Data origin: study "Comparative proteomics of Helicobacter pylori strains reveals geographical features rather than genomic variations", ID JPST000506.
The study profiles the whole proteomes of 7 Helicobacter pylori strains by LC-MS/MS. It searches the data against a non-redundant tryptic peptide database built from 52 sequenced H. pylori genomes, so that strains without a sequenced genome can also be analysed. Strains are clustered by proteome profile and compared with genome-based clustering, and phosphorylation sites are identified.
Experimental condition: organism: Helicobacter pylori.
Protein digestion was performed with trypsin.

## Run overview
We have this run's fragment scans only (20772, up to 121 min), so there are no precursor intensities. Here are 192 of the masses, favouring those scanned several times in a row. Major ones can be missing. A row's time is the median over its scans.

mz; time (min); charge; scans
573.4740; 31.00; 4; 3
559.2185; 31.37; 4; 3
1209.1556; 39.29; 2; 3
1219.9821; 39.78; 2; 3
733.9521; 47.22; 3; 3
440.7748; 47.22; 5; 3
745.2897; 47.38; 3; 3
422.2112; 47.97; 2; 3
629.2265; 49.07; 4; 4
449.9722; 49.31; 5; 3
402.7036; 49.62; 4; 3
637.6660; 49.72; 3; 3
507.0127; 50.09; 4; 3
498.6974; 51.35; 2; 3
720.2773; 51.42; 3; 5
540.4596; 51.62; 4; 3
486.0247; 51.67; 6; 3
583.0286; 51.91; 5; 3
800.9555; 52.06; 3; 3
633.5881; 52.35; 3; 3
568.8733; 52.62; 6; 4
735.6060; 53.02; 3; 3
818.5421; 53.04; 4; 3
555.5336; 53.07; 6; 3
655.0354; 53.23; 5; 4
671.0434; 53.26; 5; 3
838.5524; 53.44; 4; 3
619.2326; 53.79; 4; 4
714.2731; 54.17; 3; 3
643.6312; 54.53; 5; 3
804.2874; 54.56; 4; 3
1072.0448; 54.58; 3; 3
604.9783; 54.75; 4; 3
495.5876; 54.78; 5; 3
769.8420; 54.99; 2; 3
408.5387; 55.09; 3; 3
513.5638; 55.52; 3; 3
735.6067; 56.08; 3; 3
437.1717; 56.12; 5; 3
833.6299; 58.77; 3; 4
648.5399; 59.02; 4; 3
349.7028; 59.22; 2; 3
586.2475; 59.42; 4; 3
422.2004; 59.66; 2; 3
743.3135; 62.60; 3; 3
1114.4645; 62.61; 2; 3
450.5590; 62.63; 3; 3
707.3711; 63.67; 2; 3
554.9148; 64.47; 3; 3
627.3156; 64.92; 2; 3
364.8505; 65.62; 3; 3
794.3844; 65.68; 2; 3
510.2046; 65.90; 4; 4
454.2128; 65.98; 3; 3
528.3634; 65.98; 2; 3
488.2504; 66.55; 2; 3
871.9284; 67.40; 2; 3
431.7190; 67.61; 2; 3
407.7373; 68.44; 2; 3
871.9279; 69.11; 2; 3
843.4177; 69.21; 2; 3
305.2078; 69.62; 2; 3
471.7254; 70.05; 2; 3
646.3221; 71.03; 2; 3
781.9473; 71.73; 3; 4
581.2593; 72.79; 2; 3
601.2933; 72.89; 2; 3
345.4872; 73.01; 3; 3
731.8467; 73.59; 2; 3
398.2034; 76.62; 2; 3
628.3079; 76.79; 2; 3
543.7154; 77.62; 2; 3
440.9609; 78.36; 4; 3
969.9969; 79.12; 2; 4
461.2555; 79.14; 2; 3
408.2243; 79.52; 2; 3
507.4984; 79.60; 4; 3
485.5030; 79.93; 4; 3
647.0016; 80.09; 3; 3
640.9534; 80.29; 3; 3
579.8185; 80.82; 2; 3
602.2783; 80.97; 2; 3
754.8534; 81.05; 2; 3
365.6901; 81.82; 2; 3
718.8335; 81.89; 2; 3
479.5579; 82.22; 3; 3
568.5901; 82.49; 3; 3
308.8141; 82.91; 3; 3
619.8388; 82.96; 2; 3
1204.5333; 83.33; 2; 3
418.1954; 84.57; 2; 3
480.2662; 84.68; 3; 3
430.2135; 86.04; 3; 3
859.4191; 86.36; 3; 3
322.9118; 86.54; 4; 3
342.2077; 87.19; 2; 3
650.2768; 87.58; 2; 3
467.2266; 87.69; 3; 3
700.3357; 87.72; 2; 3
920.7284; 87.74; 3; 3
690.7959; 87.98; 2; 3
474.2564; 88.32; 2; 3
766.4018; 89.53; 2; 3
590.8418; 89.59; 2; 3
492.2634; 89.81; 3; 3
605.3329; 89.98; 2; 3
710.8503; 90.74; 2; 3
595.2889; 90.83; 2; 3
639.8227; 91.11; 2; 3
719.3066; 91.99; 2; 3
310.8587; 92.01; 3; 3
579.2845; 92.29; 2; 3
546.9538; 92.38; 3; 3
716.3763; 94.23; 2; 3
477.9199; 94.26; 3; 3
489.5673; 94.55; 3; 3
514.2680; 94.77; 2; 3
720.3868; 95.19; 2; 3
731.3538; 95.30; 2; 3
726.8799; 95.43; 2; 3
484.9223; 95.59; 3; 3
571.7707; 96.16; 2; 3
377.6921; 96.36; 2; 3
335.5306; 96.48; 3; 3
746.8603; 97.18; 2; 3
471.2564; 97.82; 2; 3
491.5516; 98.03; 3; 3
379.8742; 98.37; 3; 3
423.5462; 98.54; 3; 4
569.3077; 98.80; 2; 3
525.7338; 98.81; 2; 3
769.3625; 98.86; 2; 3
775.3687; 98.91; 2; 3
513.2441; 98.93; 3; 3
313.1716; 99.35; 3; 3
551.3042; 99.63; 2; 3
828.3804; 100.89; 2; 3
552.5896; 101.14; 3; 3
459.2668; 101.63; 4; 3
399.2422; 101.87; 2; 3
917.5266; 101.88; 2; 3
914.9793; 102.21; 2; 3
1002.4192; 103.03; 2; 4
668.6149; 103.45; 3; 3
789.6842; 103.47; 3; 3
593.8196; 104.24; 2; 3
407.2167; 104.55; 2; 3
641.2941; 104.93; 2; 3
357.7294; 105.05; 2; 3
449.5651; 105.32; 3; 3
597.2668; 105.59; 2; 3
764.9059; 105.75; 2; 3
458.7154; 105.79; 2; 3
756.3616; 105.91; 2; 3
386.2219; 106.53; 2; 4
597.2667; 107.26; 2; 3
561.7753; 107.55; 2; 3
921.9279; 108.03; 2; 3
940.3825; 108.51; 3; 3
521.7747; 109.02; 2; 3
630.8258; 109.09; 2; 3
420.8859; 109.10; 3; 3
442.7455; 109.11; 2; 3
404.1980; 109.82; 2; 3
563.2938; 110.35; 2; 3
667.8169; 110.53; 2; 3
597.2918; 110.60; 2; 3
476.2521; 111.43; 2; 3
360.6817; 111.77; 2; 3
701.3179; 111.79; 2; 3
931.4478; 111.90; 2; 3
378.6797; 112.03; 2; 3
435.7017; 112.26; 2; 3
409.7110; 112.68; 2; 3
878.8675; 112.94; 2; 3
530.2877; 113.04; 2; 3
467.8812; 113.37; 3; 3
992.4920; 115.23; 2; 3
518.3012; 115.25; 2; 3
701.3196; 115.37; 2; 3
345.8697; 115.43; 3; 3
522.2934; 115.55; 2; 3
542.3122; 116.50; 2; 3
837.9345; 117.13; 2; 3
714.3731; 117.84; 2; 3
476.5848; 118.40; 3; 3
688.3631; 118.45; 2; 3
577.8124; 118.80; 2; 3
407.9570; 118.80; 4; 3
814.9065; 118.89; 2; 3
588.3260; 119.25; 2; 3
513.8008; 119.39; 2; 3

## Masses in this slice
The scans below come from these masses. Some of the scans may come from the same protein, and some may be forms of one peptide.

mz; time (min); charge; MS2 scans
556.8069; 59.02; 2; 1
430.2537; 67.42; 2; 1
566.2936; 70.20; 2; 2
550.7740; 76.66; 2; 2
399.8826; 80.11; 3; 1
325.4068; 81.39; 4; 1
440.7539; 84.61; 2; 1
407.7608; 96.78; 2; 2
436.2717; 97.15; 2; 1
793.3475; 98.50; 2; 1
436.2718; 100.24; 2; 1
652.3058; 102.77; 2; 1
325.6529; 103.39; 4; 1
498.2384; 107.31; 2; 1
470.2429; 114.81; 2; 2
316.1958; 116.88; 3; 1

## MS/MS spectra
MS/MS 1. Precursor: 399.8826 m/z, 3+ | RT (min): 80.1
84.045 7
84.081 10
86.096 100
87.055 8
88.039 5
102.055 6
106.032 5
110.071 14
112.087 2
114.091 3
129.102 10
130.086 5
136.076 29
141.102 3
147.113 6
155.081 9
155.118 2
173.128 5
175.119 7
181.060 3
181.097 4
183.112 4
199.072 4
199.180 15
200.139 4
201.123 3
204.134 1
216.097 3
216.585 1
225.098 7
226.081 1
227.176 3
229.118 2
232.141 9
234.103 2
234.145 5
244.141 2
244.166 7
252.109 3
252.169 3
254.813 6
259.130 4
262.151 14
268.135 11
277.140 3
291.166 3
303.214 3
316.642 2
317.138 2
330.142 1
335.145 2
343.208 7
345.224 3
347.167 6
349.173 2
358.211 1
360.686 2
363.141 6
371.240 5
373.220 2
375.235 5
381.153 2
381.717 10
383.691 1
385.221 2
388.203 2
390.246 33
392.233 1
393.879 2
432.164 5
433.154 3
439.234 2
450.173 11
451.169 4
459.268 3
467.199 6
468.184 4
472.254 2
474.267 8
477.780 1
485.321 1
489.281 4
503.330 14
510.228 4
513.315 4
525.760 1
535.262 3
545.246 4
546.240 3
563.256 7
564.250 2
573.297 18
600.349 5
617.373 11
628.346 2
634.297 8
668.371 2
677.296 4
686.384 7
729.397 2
Sequence: ENHSINISRK (secure, 99%)
Protein: Small ribosomal subunit protein bS1 (rpsA, P56008)
Peak identities: 147.113 y1; 303.214 y2; 390.246 y3; 503.330 y4; 252.169 y4 2+; 617.373 y5; 477.780 y8 2+; 381.153 b3; 468.184 b4; 129.102 y1-H2O; 130.086 y1-NH3; 373.220 y3-NH3; 485.321 y4-H2O; 600.349 y5-NH3; 226.081 b2-H2O; 363.141 b3-H2O; 450.173 b4-H2O; 563.256 b5-H2O; 677.296 b6-H2O; 102.055 a1; 216.097 a2; 393.879 precursor-H2O 3+; 84.045 immonium E-H2O; 84.081 immonium K-NH3; 86.096 immonium L/I; 87.055 immonium N; 110.071 immonium H; 112.087 immonium R-NH3

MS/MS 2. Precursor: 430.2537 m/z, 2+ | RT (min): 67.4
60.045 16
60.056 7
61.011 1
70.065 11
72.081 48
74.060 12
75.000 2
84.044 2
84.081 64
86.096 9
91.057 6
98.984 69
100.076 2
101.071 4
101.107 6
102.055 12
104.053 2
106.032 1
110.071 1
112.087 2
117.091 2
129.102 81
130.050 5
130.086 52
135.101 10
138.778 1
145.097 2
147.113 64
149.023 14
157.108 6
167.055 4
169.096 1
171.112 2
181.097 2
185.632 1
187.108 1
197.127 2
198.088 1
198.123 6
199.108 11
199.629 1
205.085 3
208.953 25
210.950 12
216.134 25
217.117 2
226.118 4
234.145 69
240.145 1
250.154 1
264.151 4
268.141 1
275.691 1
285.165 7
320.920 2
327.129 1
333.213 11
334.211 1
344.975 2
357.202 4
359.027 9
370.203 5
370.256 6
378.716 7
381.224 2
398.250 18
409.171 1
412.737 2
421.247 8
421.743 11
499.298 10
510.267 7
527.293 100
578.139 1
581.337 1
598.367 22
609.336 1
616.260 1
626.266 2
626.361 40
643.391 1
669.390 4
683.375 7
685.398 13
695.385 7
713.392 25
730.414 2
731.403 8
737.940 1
Sequence: RQLEVSK (secure, 98%)
Protein: Small ribosomal subunit protein bS1 (rpsA, P56008)
Peak identities: 147.113 y1; 234.145 y2; 333.213 y3; 285.165 b2; 398.250 b3; 527.293 b4; 264.151 b4 2+; 626.361 b5; 713.392 b6; 357.202 b6 2+; 129.102 y1-H2O; 130.086 y1-NH3; 216.134 y2-H2O; 217.117 y2-NH3; 268.141 b2-NH3; 381.224 b3-NH3; 510.267 b4-NH3; 609.336 b5-NH3; 695.385 b6-H2O; 370.256 a3; 499.298 a4; 598.367 a5; 685.398 a6; 421.247 precursor-H2O 2+; 421.743 precursor-NH3 2+; 169.096 internal VS-H2O; 187.108 internal VS; 60.045 immonium S; 72.081 immonium V; 84.044 immonium E-H2O; 84.081 immonium K-NH3; 86.096 immonium L/I; 101.071 immonium Q; 101.107 immonium K; 102.055 immonium E; 112.087 immonium R-NH3

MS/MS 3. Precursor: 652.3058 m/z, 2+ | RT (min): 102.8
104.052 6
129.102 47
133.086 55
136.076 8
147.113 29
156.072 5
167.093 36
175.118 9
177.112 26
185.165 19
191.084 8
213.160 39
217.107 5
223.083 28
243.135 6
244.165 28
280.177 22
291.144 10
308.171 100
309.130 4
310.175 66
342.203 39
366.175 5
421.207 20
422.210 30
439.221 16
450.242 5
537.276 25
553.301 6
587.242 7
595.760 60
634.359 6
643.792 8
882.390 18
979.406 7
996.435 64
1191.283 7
Sequence: IH[Carbamidomethyl]NTEDGFASR (probable, 90%)
Protein: Urease accessory protein UreH (ureH, Q09067)
Peak identities: 175.118 y1; 537.276 y5; 882.390 y8; 996.435 y9; 595.760 y10 2+; 308.171 b2; 422.210 b3; 979.406 y9-NH3; 587.242 y10-NH3 2+; 280.177 a2; 643.792 precursor-NH3 2+

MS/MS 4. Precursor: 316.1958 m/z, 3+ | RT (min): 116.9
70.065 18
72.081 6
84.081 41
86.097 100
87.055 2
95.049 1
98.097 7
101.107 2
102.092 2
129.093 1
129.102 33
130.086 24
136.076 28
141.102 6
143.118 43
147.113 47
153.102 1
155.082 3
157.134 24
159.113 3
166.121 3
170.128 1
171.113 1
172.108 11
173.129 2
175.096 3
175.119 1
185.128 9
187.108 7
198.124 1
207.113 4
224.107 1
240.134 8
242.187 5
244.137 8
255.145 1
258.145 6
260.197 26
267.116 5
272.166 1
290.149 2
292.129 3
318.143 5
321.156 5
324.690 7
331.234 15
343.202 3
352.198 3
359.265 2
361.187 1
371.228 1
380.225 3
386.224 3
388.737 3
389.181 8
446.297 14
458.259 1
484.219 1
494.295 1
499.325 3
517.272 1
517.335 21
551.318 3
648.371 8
Sequence: [Carbamidomethyl]-LKPGYAIK (probable, 90%)
Protein: Small ribosomal subunit protein bS1 (rpsA, P56008)
Peak identities: 147.113 y1; 260.197 y2; 331.234 y3; 166.121 y3 2+; 494.295 y4; 551.318 y5; 648.371 y6; 324.690 y6 2+; 388.737 y7 2+; 171.113 b1; 129.102 y1-H2O; 130.086 y1-NH3; 242.187 y2-H2O; 380.225 y7-NH3 2+; 141.102 b2-H2O 2+; 143.118 a1; 155.082 internal PG; 157.134 internal AI-CO; 185.128 internal AI; 292.129 internal GYA; 318.143 internal PGY; 389.181 internal PGYA; 70.065 immonium P; 84.081 immonium K-NH3; 86.097 immonium L/I; 101.107 immonium K; 136.076 immonium Y

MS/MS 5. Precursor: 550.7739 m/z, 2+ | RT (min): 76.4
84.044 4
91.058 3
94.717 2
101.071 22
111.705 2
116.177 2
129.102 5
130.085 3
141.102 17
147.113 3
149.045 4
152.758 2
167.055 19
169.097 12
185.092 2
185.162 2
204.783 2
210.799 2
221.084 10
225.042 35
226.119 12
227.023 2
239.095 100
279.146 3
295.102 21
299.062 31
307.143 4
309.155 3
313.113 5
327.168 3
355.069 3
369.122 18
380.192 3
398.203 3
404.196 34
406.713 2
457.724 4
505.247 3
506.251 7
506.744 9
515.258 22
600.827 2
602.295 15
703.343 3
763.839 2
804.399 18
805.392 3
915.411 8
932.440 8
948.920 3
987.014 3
Sequence: APQTTPTPC[Carbamidomethyl]K (secure, 99%)
Protein: RepB family plasmid replication initiator protein (EC574_08035, A0A438ZCR0)
Peak identities: 147.113 y1; 307.143 y2; 404.196 y3; 505.247 y4; 602.295 y5; 703.343 y6; 804.399 y7; 932.440 y8; 515.258 y9 2+; 169.097 b2; 398.203 b4; 129.102 y1-H2O; 130.085 y1-NH3; 915.411 y8-NH3; 457.724 y8-H2O 2+; 506.251 y9-H2O 2+; 506.744 y9-NH3 2+; 279.146 b3-H2O; 380.192 b4-H2O; 141.102 a2; 309.155 internal PQT-H2O; 327.168 internal PQT; 84.044 immonium Q-NH3; 101.071 immonium Q

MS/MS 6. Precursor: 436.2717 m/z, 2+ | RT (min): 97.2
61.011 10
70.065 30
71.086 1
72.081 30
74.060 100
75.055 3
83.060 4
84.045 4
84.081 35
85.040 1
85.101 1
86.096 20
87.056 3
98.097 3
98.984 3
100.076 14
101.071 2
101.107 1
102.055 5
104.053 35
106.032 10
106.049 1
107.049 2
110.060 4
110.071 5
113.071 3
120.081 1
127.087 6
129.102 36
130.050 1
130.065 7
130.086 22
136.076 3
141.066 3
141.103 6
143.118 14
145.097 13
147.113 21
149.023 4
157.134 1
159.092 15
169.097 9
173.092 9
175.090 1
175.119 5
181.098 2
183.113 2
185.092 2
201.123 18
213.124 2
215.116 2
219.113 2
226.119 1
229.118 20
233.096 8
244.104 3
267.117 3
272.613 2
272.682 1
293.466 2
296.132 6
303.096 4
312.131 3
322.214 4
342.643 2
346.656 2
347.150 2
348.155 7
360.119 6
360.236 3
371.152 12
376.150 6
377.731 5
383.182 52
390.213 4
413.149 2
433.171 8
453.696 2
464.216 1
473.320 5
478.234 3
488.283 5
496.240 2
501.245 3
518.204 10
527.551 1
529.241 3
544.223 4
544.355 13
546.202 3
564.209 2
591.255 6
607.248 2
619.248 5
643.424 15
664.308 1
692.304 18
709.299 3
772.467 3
Sequence: VEVAIK[Carbamidomethyl]R (favoured, 75%); or other (outside chance, 25%)
Protein: Small ribosomal subunit protein bS18 (rpsR, P66459), if the peptide is right
Peak identities: 175.119 y1; 360.236 y2; 473.320 y3; 544.355 y4; 272.682 y4 2+; 643.424 y5; 322.214 y5 2+; 772.467 y6; 229.118 b2; 377.731 y6-H2O 2+; 201.123 a2; 72.081 immonium V; 84.045 immonium E-H2O; 86.096 immonium L/I; 102.055 immonium E

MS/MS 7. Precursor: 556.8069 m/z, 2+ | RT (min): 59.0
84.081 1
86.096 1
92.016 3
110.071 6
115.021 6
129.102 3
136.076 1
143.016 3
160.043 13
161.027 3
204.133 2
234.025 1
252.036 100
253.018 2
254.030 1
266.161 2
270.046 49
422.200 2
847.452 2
Sequence: HKTDSVIQGK (uncertain, 60%); or other (uncertain, 40%)
Protein: Small ribosomal subunit protein bS1 (rpsA, P56008), if the peptide is right
Peak identities: 204.133 y2; 847.452 y8; 266.161 b2; 129.102 y1-H2O; 84.081 immonium K-NH3; 86.096 immonium L/I; 110.071 immonium H

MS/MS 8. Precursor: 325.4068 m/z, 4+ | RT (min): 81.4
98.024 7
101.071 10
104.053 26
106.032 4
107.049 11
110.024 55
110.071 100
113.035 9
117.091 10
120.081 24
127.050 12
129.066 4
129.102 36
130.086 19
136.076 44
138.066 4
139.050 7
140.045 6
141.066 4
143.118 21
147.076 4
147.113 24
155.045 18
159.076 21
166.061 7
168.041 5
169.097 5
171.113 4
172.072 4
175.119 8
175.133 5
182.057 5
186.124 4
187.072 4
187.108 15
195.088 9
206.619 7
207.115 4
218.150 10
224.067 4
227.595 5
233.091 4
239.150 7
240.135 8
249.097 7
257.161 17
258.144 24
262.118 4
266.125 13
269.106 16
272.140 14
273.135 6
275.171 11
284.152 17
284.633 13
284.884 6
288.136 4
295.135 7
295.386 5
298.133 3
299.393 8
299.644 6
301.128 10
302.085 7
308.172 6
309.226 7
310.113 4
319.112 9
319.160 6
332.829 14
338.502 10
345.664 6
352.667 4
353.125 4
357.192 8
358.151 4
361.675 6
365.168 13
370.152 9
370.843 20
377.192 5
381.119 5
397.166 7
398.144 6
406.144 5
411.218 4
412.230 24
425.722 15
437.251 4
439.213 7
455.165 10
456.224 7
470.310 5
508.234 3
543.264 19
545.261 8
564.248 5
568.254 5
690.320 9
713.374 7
Sequence: NGNYHGIMHQK (secure, 99%)
Protein: phospholipase D (F7218_01090, A0A7K1NYJ6)
Peak identities: 147.113 y1; 275.171 y2; 412.230 y3; 206.619 y3 2+; 543.264 y4; 272.140 y4 2+; 713.374 y6; 357.192 y6 2+; 425.722 y7 2+; 284.152 y7 3+; 338.502 y8 3+; 172.072 b2; 129.102 y1-H2O; 130.086 y1-NH3; 257.161 y2-H2O; 258.144 y2-NH3; 155.045 b2-NH3; 308.172 internal HGI; 358.151 internal YHG; 397.166 internal MHQ; 439.213 internal HGIM; 101.071 immonium Q; 104.053 immonium M; 110.071 immonium H; 136.076 immonium Y

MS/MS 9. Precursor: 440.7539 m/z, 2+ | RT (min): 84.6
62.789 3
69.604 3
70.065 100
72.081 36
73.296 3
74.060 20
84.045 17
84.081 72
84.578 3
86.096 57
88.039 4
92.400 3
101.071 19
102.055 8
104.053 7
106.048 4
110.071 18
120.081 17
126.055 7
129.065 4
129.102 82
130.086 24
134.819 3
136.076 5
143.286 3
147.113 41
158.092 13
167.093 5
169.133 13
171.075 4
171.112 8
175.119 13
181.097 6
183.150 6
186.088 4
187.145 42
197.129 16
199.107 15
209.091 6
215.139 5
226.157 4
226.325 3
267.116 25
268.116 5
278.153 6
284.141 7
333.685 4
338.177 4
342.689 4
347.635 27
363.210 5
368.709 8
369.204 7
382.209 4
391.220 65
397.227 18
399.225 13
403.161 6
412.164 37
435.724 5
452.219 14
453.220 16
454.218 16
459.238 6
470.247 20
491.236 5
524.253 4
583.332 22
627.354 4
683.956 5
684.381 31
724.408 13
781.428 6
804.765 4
Sequence: VPTITH[Carbamidomethyl]R (favoured, 75%); or other (outside chance, 25%)
Protein: Outer membrane protein (RGC63_00775, A0AAW9KQN2), if the peptide is right
Peak identities: 175.119 y1; 470.247 y3; 583.332 y4; 684.381 y5; 781.428 y6; 391.220 y6 2+; 197.129 b2; 158.092 y1-NH3; 453.220 y3-NH3; 333.685 y5-H2O 2+; 169.133 a2; 70.065 immonium P; 72.081 immonium V; 74.060 immonium T; 86.096 immonium L/I; 110.071 immonium H

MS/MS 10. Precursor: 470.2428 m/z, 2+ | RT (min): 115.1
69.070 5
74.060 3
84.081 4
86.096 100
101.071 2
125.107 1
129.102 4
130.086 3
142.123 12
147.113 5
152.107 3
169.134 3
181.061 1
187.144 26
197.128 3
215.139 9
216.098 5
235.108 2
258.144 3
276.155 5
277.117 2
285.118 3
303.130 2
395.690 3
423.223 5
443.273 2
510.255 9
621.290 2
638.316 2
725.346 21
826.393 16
Sequence: ITSQSFEK (secure, 99%)
Protein: Urease accessory protein UreH (ureH, Q09067)
Peak identities: 147.113 y1; 276.155 y2; 423.223 y3; 510.255 y4; 638.316 y5; 725.346 y6; 826.393 y7; 215.139 b2; 129.102 y1-H2O; 130.086 y1-NH3; 258.144 y2-H2O; 621.290 y5-NH3; 197.128 b2-H2O; 187.144 a2; 216.098 internal SQ; 235.108 internal SF; 277.117 internal FE; 285.118 internal SQS-H2O; 303.130 internal SQS; 74.060 immonium T; 84.081 immonium K-NH3; 86.096 immonium L/I; 101.071 immonium Q

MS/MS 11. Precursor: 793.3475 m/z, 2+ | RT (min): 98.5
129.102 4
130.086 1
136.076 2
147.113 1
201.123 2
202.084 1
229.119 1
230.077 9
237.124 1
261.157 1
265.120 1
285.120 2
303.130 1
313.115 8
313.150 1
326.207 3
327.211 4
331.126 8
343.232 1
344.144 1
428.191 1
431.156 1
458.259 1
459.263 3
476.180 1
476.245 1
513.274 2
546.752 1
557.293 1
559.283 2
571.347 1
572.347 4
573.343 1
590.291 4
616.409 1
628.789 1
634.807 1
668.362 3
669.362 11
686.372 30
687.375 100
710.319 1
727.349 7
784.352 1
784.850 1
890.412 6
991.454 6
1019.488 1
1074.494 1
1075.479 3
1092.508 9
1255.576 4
Sequence: DNTYTTYHNNTNK (secure, 99%)
Protein: RepB family plasmid replication initiator protein (EC574_08035, A0A438ZCR0)
Peak identities: 147.113 y1; 261.157 y2; 476.245 y4; 590.291 y5; 727.349 y6; 890.412 y7; 991.454 y8; 1092.508 y9; 546.752 y9 2+; 1255.576 y10; 230.077 b2; 331.126 b3; 129.102 y1-H2O; 130.086 y1-NH3; 710.319 y6-NH3; 1074.494 y9-H2O; 1075.479 y9-NH3; 313.115 b3-H2O; 476.180 b4-H2O; 202.084 a2; 303.130 a3; 784.352 precursor-H2O 2+; 136.076 immonium Y; 784.850 precursor-H2O 2+ iso1

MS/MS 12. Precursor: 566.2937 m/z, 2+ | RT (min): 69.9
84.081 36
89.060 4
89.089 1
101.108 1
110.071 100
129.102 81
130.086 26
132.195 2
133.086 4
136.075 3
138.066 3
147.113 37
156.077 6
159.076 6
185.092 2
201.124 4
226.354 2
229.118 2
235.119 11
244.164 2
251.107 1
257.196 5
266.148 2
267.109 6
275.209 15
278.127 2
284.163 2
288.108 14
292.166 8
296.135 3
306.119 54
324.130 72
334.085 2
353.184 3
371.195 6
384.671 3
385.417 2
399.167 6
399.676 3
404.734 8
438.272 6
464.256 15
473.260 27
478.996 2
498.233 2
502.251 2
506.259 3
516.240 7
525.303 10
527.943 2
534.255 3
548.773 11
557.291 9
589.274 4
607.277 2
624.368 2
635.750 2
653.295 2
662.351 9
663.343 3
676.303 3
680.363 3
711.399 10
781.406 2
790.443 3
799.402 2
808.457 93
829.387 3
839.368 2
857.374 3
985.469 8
Sequence: GEHPSVSYKK (secure, 99%)
Protein: Small ribosomal subunit protein bS1 (rpsA, P56008)
Peak identities: 147.113 y1; 275.209 y2; 438.272 y3; 525.303 y4; 624.368 y5; 711.399 y6; 808.457 y7; 404.734 y7 2+; 473.260 y8 2+; 324.130 b3; 607.277 b6; 857.374 b8; 985.469 b9; 129.102 y1-H2O; 130.086 y1-NH3; 257.196 y2-H2O; 790.443 y7-H2O; 464.256 y8-H2O 2+; 306.119 b3-H2O; 589.274 b6-H2O; 676.303 b7-H2O; 839.368 b8-H2O; 159.076 a2; 296.135 a3; 829.387 a8; 557.291 precursor-H2O 2+; 185.092 internal PS; 235.119 internal HP; 267.109 internal EH; 292.166 internal YK; 371.195 internal PSVS; 534.255 internal PSVSY; 662.351 internal PSVSYK; 84.081 immonium K-NH3; 101.108 immonium K; 110.071 immonium H; 136.075 immonium Y

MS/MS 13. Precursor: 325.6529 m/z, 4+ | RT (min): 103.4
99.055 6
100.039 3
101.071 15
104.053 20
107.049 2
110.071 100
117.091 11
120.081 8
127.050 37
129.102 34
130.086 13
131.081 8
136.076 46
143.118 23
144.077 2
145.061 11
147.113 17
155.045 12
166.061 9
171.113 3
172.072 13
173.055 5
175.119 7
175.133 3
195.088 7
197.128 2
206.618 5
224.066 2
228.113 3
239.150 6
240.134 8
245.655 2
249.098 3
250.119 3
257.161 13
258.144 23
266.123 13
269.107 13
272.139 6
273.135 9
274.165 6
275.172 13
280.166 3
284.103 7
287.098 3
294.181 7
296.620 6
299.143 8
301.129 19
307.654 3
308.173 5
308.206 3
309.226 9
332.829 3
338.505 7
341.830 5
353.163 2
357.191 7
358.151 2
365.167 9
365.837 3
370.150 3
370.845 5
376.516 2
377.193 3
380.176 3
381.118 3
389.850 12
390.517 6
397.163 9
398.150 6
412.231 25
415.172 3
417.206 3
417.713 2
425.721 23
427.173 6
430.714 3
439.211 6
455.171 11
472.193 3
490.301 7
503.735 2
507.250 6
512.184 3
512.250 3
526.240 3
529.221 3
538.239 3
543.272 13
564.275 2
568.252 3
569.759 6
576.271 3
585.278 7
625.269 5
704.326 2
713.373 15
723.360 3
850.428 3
Relative to scan 8, the neutral mass is about 0.98 Da heavier. The peaks in common include that scan's y3, y3 2+, y4, y4 2+, y6, y6 2+, y7 2+ and y8 3+. Moved by the same mass: scan 8's b2 to 173.055.
Sequence: N[Deamidated]GNYHGIMHQK (probable, 90%); or NGN[Deamidated]YHGIMHQK (outside chance, 10%)
Protein: phospholipase D (F7218_01090, A0A7K1NYJ6)
Peak identities, assuming the first: 147.113 y1; 275.172 y2; 412.231 y3; 206.618 y3 2+; 543.272 y4; 272.139 y4 2+; 713.373 y6; 357.191 y6 2+; 850.428 y7; 425.721 y7 2+; 507.250 y8 2+; 338.505 y8 3+; 564.275 y9 2+; 376.516 y9 3+; 173.055 b2; 287.098 b3; 129.102 y1-H2O; 130.086 y1-NH3; 257.161 y2-H2O; 258.144 y2-NH3; 526.240 y4-NH3; 417.206 y7-NH3 2+; 155.045 b2-H2O; 145.061 a2; 143.118 internal GI-CO; 144.077 internal GN-CO; 171.113 internal GI; 172.072 internal GN; 195.088 internal HG; 266.123 internal HQ; 269.107 internal MH; 273.135 internal YH-CO; 301.129 internal YH; 308.173 internal HGI; 358.151 internal YHG; 397.163 internal MHQ; 415.172 internal NYH; 439.211 internal HGIM; 472.193 internal GNYH; 101.071 immonium Q; 104.053 immonium M; 110.071 immonium H; 136.076 immonium Y

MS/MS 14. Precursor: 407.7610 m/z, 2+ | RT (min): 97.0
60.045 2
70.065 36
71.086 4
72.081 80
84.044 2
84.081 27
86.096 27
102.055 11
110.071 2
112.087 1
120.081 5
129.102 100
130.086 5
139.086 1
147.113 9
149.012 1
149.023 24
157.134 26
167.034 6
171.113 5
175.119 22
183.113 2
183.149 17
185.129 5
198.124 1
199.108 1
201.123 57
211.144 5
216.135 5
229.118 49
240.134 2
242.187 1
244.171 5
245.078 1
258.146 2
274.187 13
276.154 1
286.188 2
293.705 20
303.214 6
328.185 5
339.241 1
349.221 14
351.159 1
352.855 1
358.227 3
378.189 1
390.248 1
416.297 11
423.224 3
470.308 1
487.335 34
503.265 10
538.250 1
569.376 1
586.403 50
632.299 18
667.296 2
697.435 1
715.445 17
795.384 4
Sequence: VEVAIKR (secure, 99%)
Protein: Small ribosomal subunit protein bS18 (rpsR, P66459)
Peak identities: 175.119 y1; 303.214 y2; 416.297 y3; 487.335 y4; 244.171 y4 2+; 586.403 y5; 293.705 y5 2+; 715.445 y6; 358.227 y6 2+; 229.118 b2; 328.185 b3; 286.188 y2-NH3; 470.308 y4-NH3; 569.376 y5-NH3; 697.435 y6-H2O; 349.221 y6-H2O 2+; 201.123 a2; 157.134 internal AI-CO; 171.113 internal VA; 185.129 internal AI; 242.187 internal IK; 72.081 immonium V; 84.044 immonium E-H2O; 84.081 immonium K-NH3; 86.096 immonium L/I; 102.055 immonium E; 112.087 immonium R-NH3

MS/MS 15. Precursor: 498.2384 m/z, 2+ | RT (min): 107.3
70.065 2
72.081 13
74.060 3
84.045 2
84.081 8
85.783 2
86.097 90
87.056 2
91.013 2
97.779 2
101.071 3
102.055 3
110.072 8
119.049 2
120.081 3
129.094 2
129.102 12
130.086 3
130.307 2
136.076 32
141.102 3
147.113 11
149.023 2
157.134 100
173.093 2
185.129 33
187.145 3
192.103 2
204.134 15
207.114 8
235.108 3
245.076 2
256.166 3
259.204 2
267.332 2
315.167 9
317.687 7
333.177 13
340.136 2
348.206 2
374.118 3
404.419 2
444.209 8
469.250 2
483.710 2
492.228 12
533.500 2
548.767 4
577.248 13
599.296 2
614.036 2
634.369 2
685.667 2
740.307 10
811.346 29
Sequence: AIAYDEE[Carbamidomethyl]K (favoured, 75%); or other (outside chance, 25%)
Protein: a variant or close relative of Small ribosomal subunit protein bS1 (rpsA, P56008), if the peptide is right
Peak identities: 147.113 y1; 333.177 y2; 577.248 y4; 740.307 y5; 811.346 y6; 185.129 b2; 256.166 b3; 129.102 y1-H2O; 130.086 y1-NH3; 315.167 y2-H2O; 444.209 y3-H2O; 157.134 a2; 207.114 internal AY-CO; 235.108 internal AY; 245.076 internal DE; 84.045 immonium E-H2O; 84.081 immonium K-NH3; 86.097 immonium L/I; 102.055 immonium E; 136.076 immonium Y

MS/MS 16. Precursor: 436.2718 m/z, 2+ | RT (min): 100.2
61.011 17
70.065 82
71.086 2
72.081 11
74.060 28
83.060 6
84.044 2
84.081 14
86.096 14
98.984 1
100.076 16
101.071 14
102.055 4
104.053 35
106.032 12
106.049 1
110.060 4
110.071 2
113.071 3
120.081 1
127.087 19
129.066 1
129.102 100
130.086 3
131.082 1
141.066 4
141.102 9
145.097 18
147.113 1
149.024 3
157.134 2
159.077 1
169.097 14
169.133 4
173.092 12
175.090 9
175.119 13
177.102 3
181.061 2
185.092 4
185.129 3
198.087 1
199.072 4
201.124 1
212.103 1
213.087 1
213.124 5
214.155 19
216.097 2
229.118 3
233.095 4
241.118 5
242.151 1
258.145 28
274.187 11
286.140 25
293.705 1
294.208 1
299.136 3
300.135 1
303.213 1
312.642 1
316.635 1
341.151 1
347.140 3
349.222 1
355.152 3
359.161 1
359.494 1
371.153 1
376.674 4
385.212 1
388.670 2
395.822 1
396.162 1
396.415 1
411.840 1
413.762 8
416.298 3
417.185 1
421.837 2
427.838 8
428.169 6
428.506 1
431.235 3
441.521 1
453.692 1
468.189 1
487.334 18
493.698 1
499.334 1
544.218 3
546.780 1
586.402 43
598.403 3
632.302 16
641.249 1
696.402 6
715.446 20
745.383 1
Relative to scan 14, the neutral mass is about 57.02 Da heavier. Recurring here: scan 14's y1, y2, y3, y4, y5, y5 2+ and y6. Shifted by that mass: scan 14's b2 to 286.140, b3 to 385.212.
Sequence: [Carbamidomethyl]-VEVAIKR (favoured, 80%); or other (outside chance, 20%)
Protein: Small ribosomal subunit protein bS18 (rpsR, P66459), if the peptide is right
Peak identities: 175.119 y1; 303.213 y2; 416.298 y3; 487.334 y4; 586.402 y5; 293.705 y5 2+; 715.446 y6; 286.140 b2; 385.212 b3; 129.102 a1; 258.145 a2; 72.081 immonium V; 84.044 immonium E-H2O; 84.081 immonium K-NH3; 86.096 immonium L/I; 102.055 immonium E

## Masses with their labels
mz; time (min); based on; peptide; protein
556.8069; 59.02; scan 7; HKTDSVIQGK (uncertain); rpsA, if the peptide is right
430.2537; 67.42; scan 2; RQLEVSK; rpsA
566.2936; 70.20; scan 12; GEHPSVSYKK; rpsA
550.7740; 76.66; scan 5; APQTTPTPC[Carbamidomethyl]K; RepB family plasmid replication initiator protein (A0A438ZCR0)
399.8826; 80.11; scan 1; ENHSINISRK; rpsA
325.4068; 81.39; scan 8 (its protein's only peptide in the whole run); NGNYHGIMHQK; phospholipase D (A0A7K1NYJ6) (rests on one peptide)
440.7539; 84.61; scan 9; VPTITH[Carbamidomethyl]R (uncertain); Outer membrane protein (A0AAW9KQN2), if the peptide is right
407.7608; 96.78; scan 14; VEVAIKR; rpsR
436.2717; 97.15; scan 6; VEVAIK[Carbamidomethyl]R (uncertain); rpsR, if the peptide is right
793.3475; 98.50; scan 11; DNTYTTYHNNTNK; RepB family plasmid replication initiator protein (A0A438ZCR0)
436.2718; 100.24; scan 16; [Carbamidomethyl]-VEVAIKR (uncertain); rpsR, if the peptide is right
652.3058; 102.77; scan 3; IH[Carbamidomethyl]NTEDGFASR; ureH
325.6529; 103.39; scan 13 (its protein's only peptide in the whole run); N[Deamidated]GNYHGIMHQK (site uncertain); phospholipase D (A0A7K1NYJ6) (rests on one peptide)
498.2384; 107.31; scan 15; AIAYDEE[Carbamidomethyl]K (uncertain); a variant or close relative of rpsA, if the peptide is right
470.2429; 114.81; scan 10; ITSQSFEK; ureH
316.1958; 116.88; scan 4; [Carbamidomethyl]-LKPGYAIK; rpsA

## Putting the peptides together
- Scans 1, 2, 4 and 12: 4 peptides of Small ribosomal subunit protein bS1 (rpsA, P56008). These scans cover residues 91-100, 174-183, 192-198 and 286-293 of its 556 residues. Scans 7 and 15 may belong here too.
- Scans 3 and 10: 2 peptides of Urease accessory protein UreH (ureH, Q09067). These scans cover residues 77-95 of its 265 residues.
- Scans 5 and 11: 2 peptides of RepB family plasmid replication initiator protein (EC574_08035, A0A438ZCR0). These scans cover residues 80-89 and 98-110 of its 540 residues.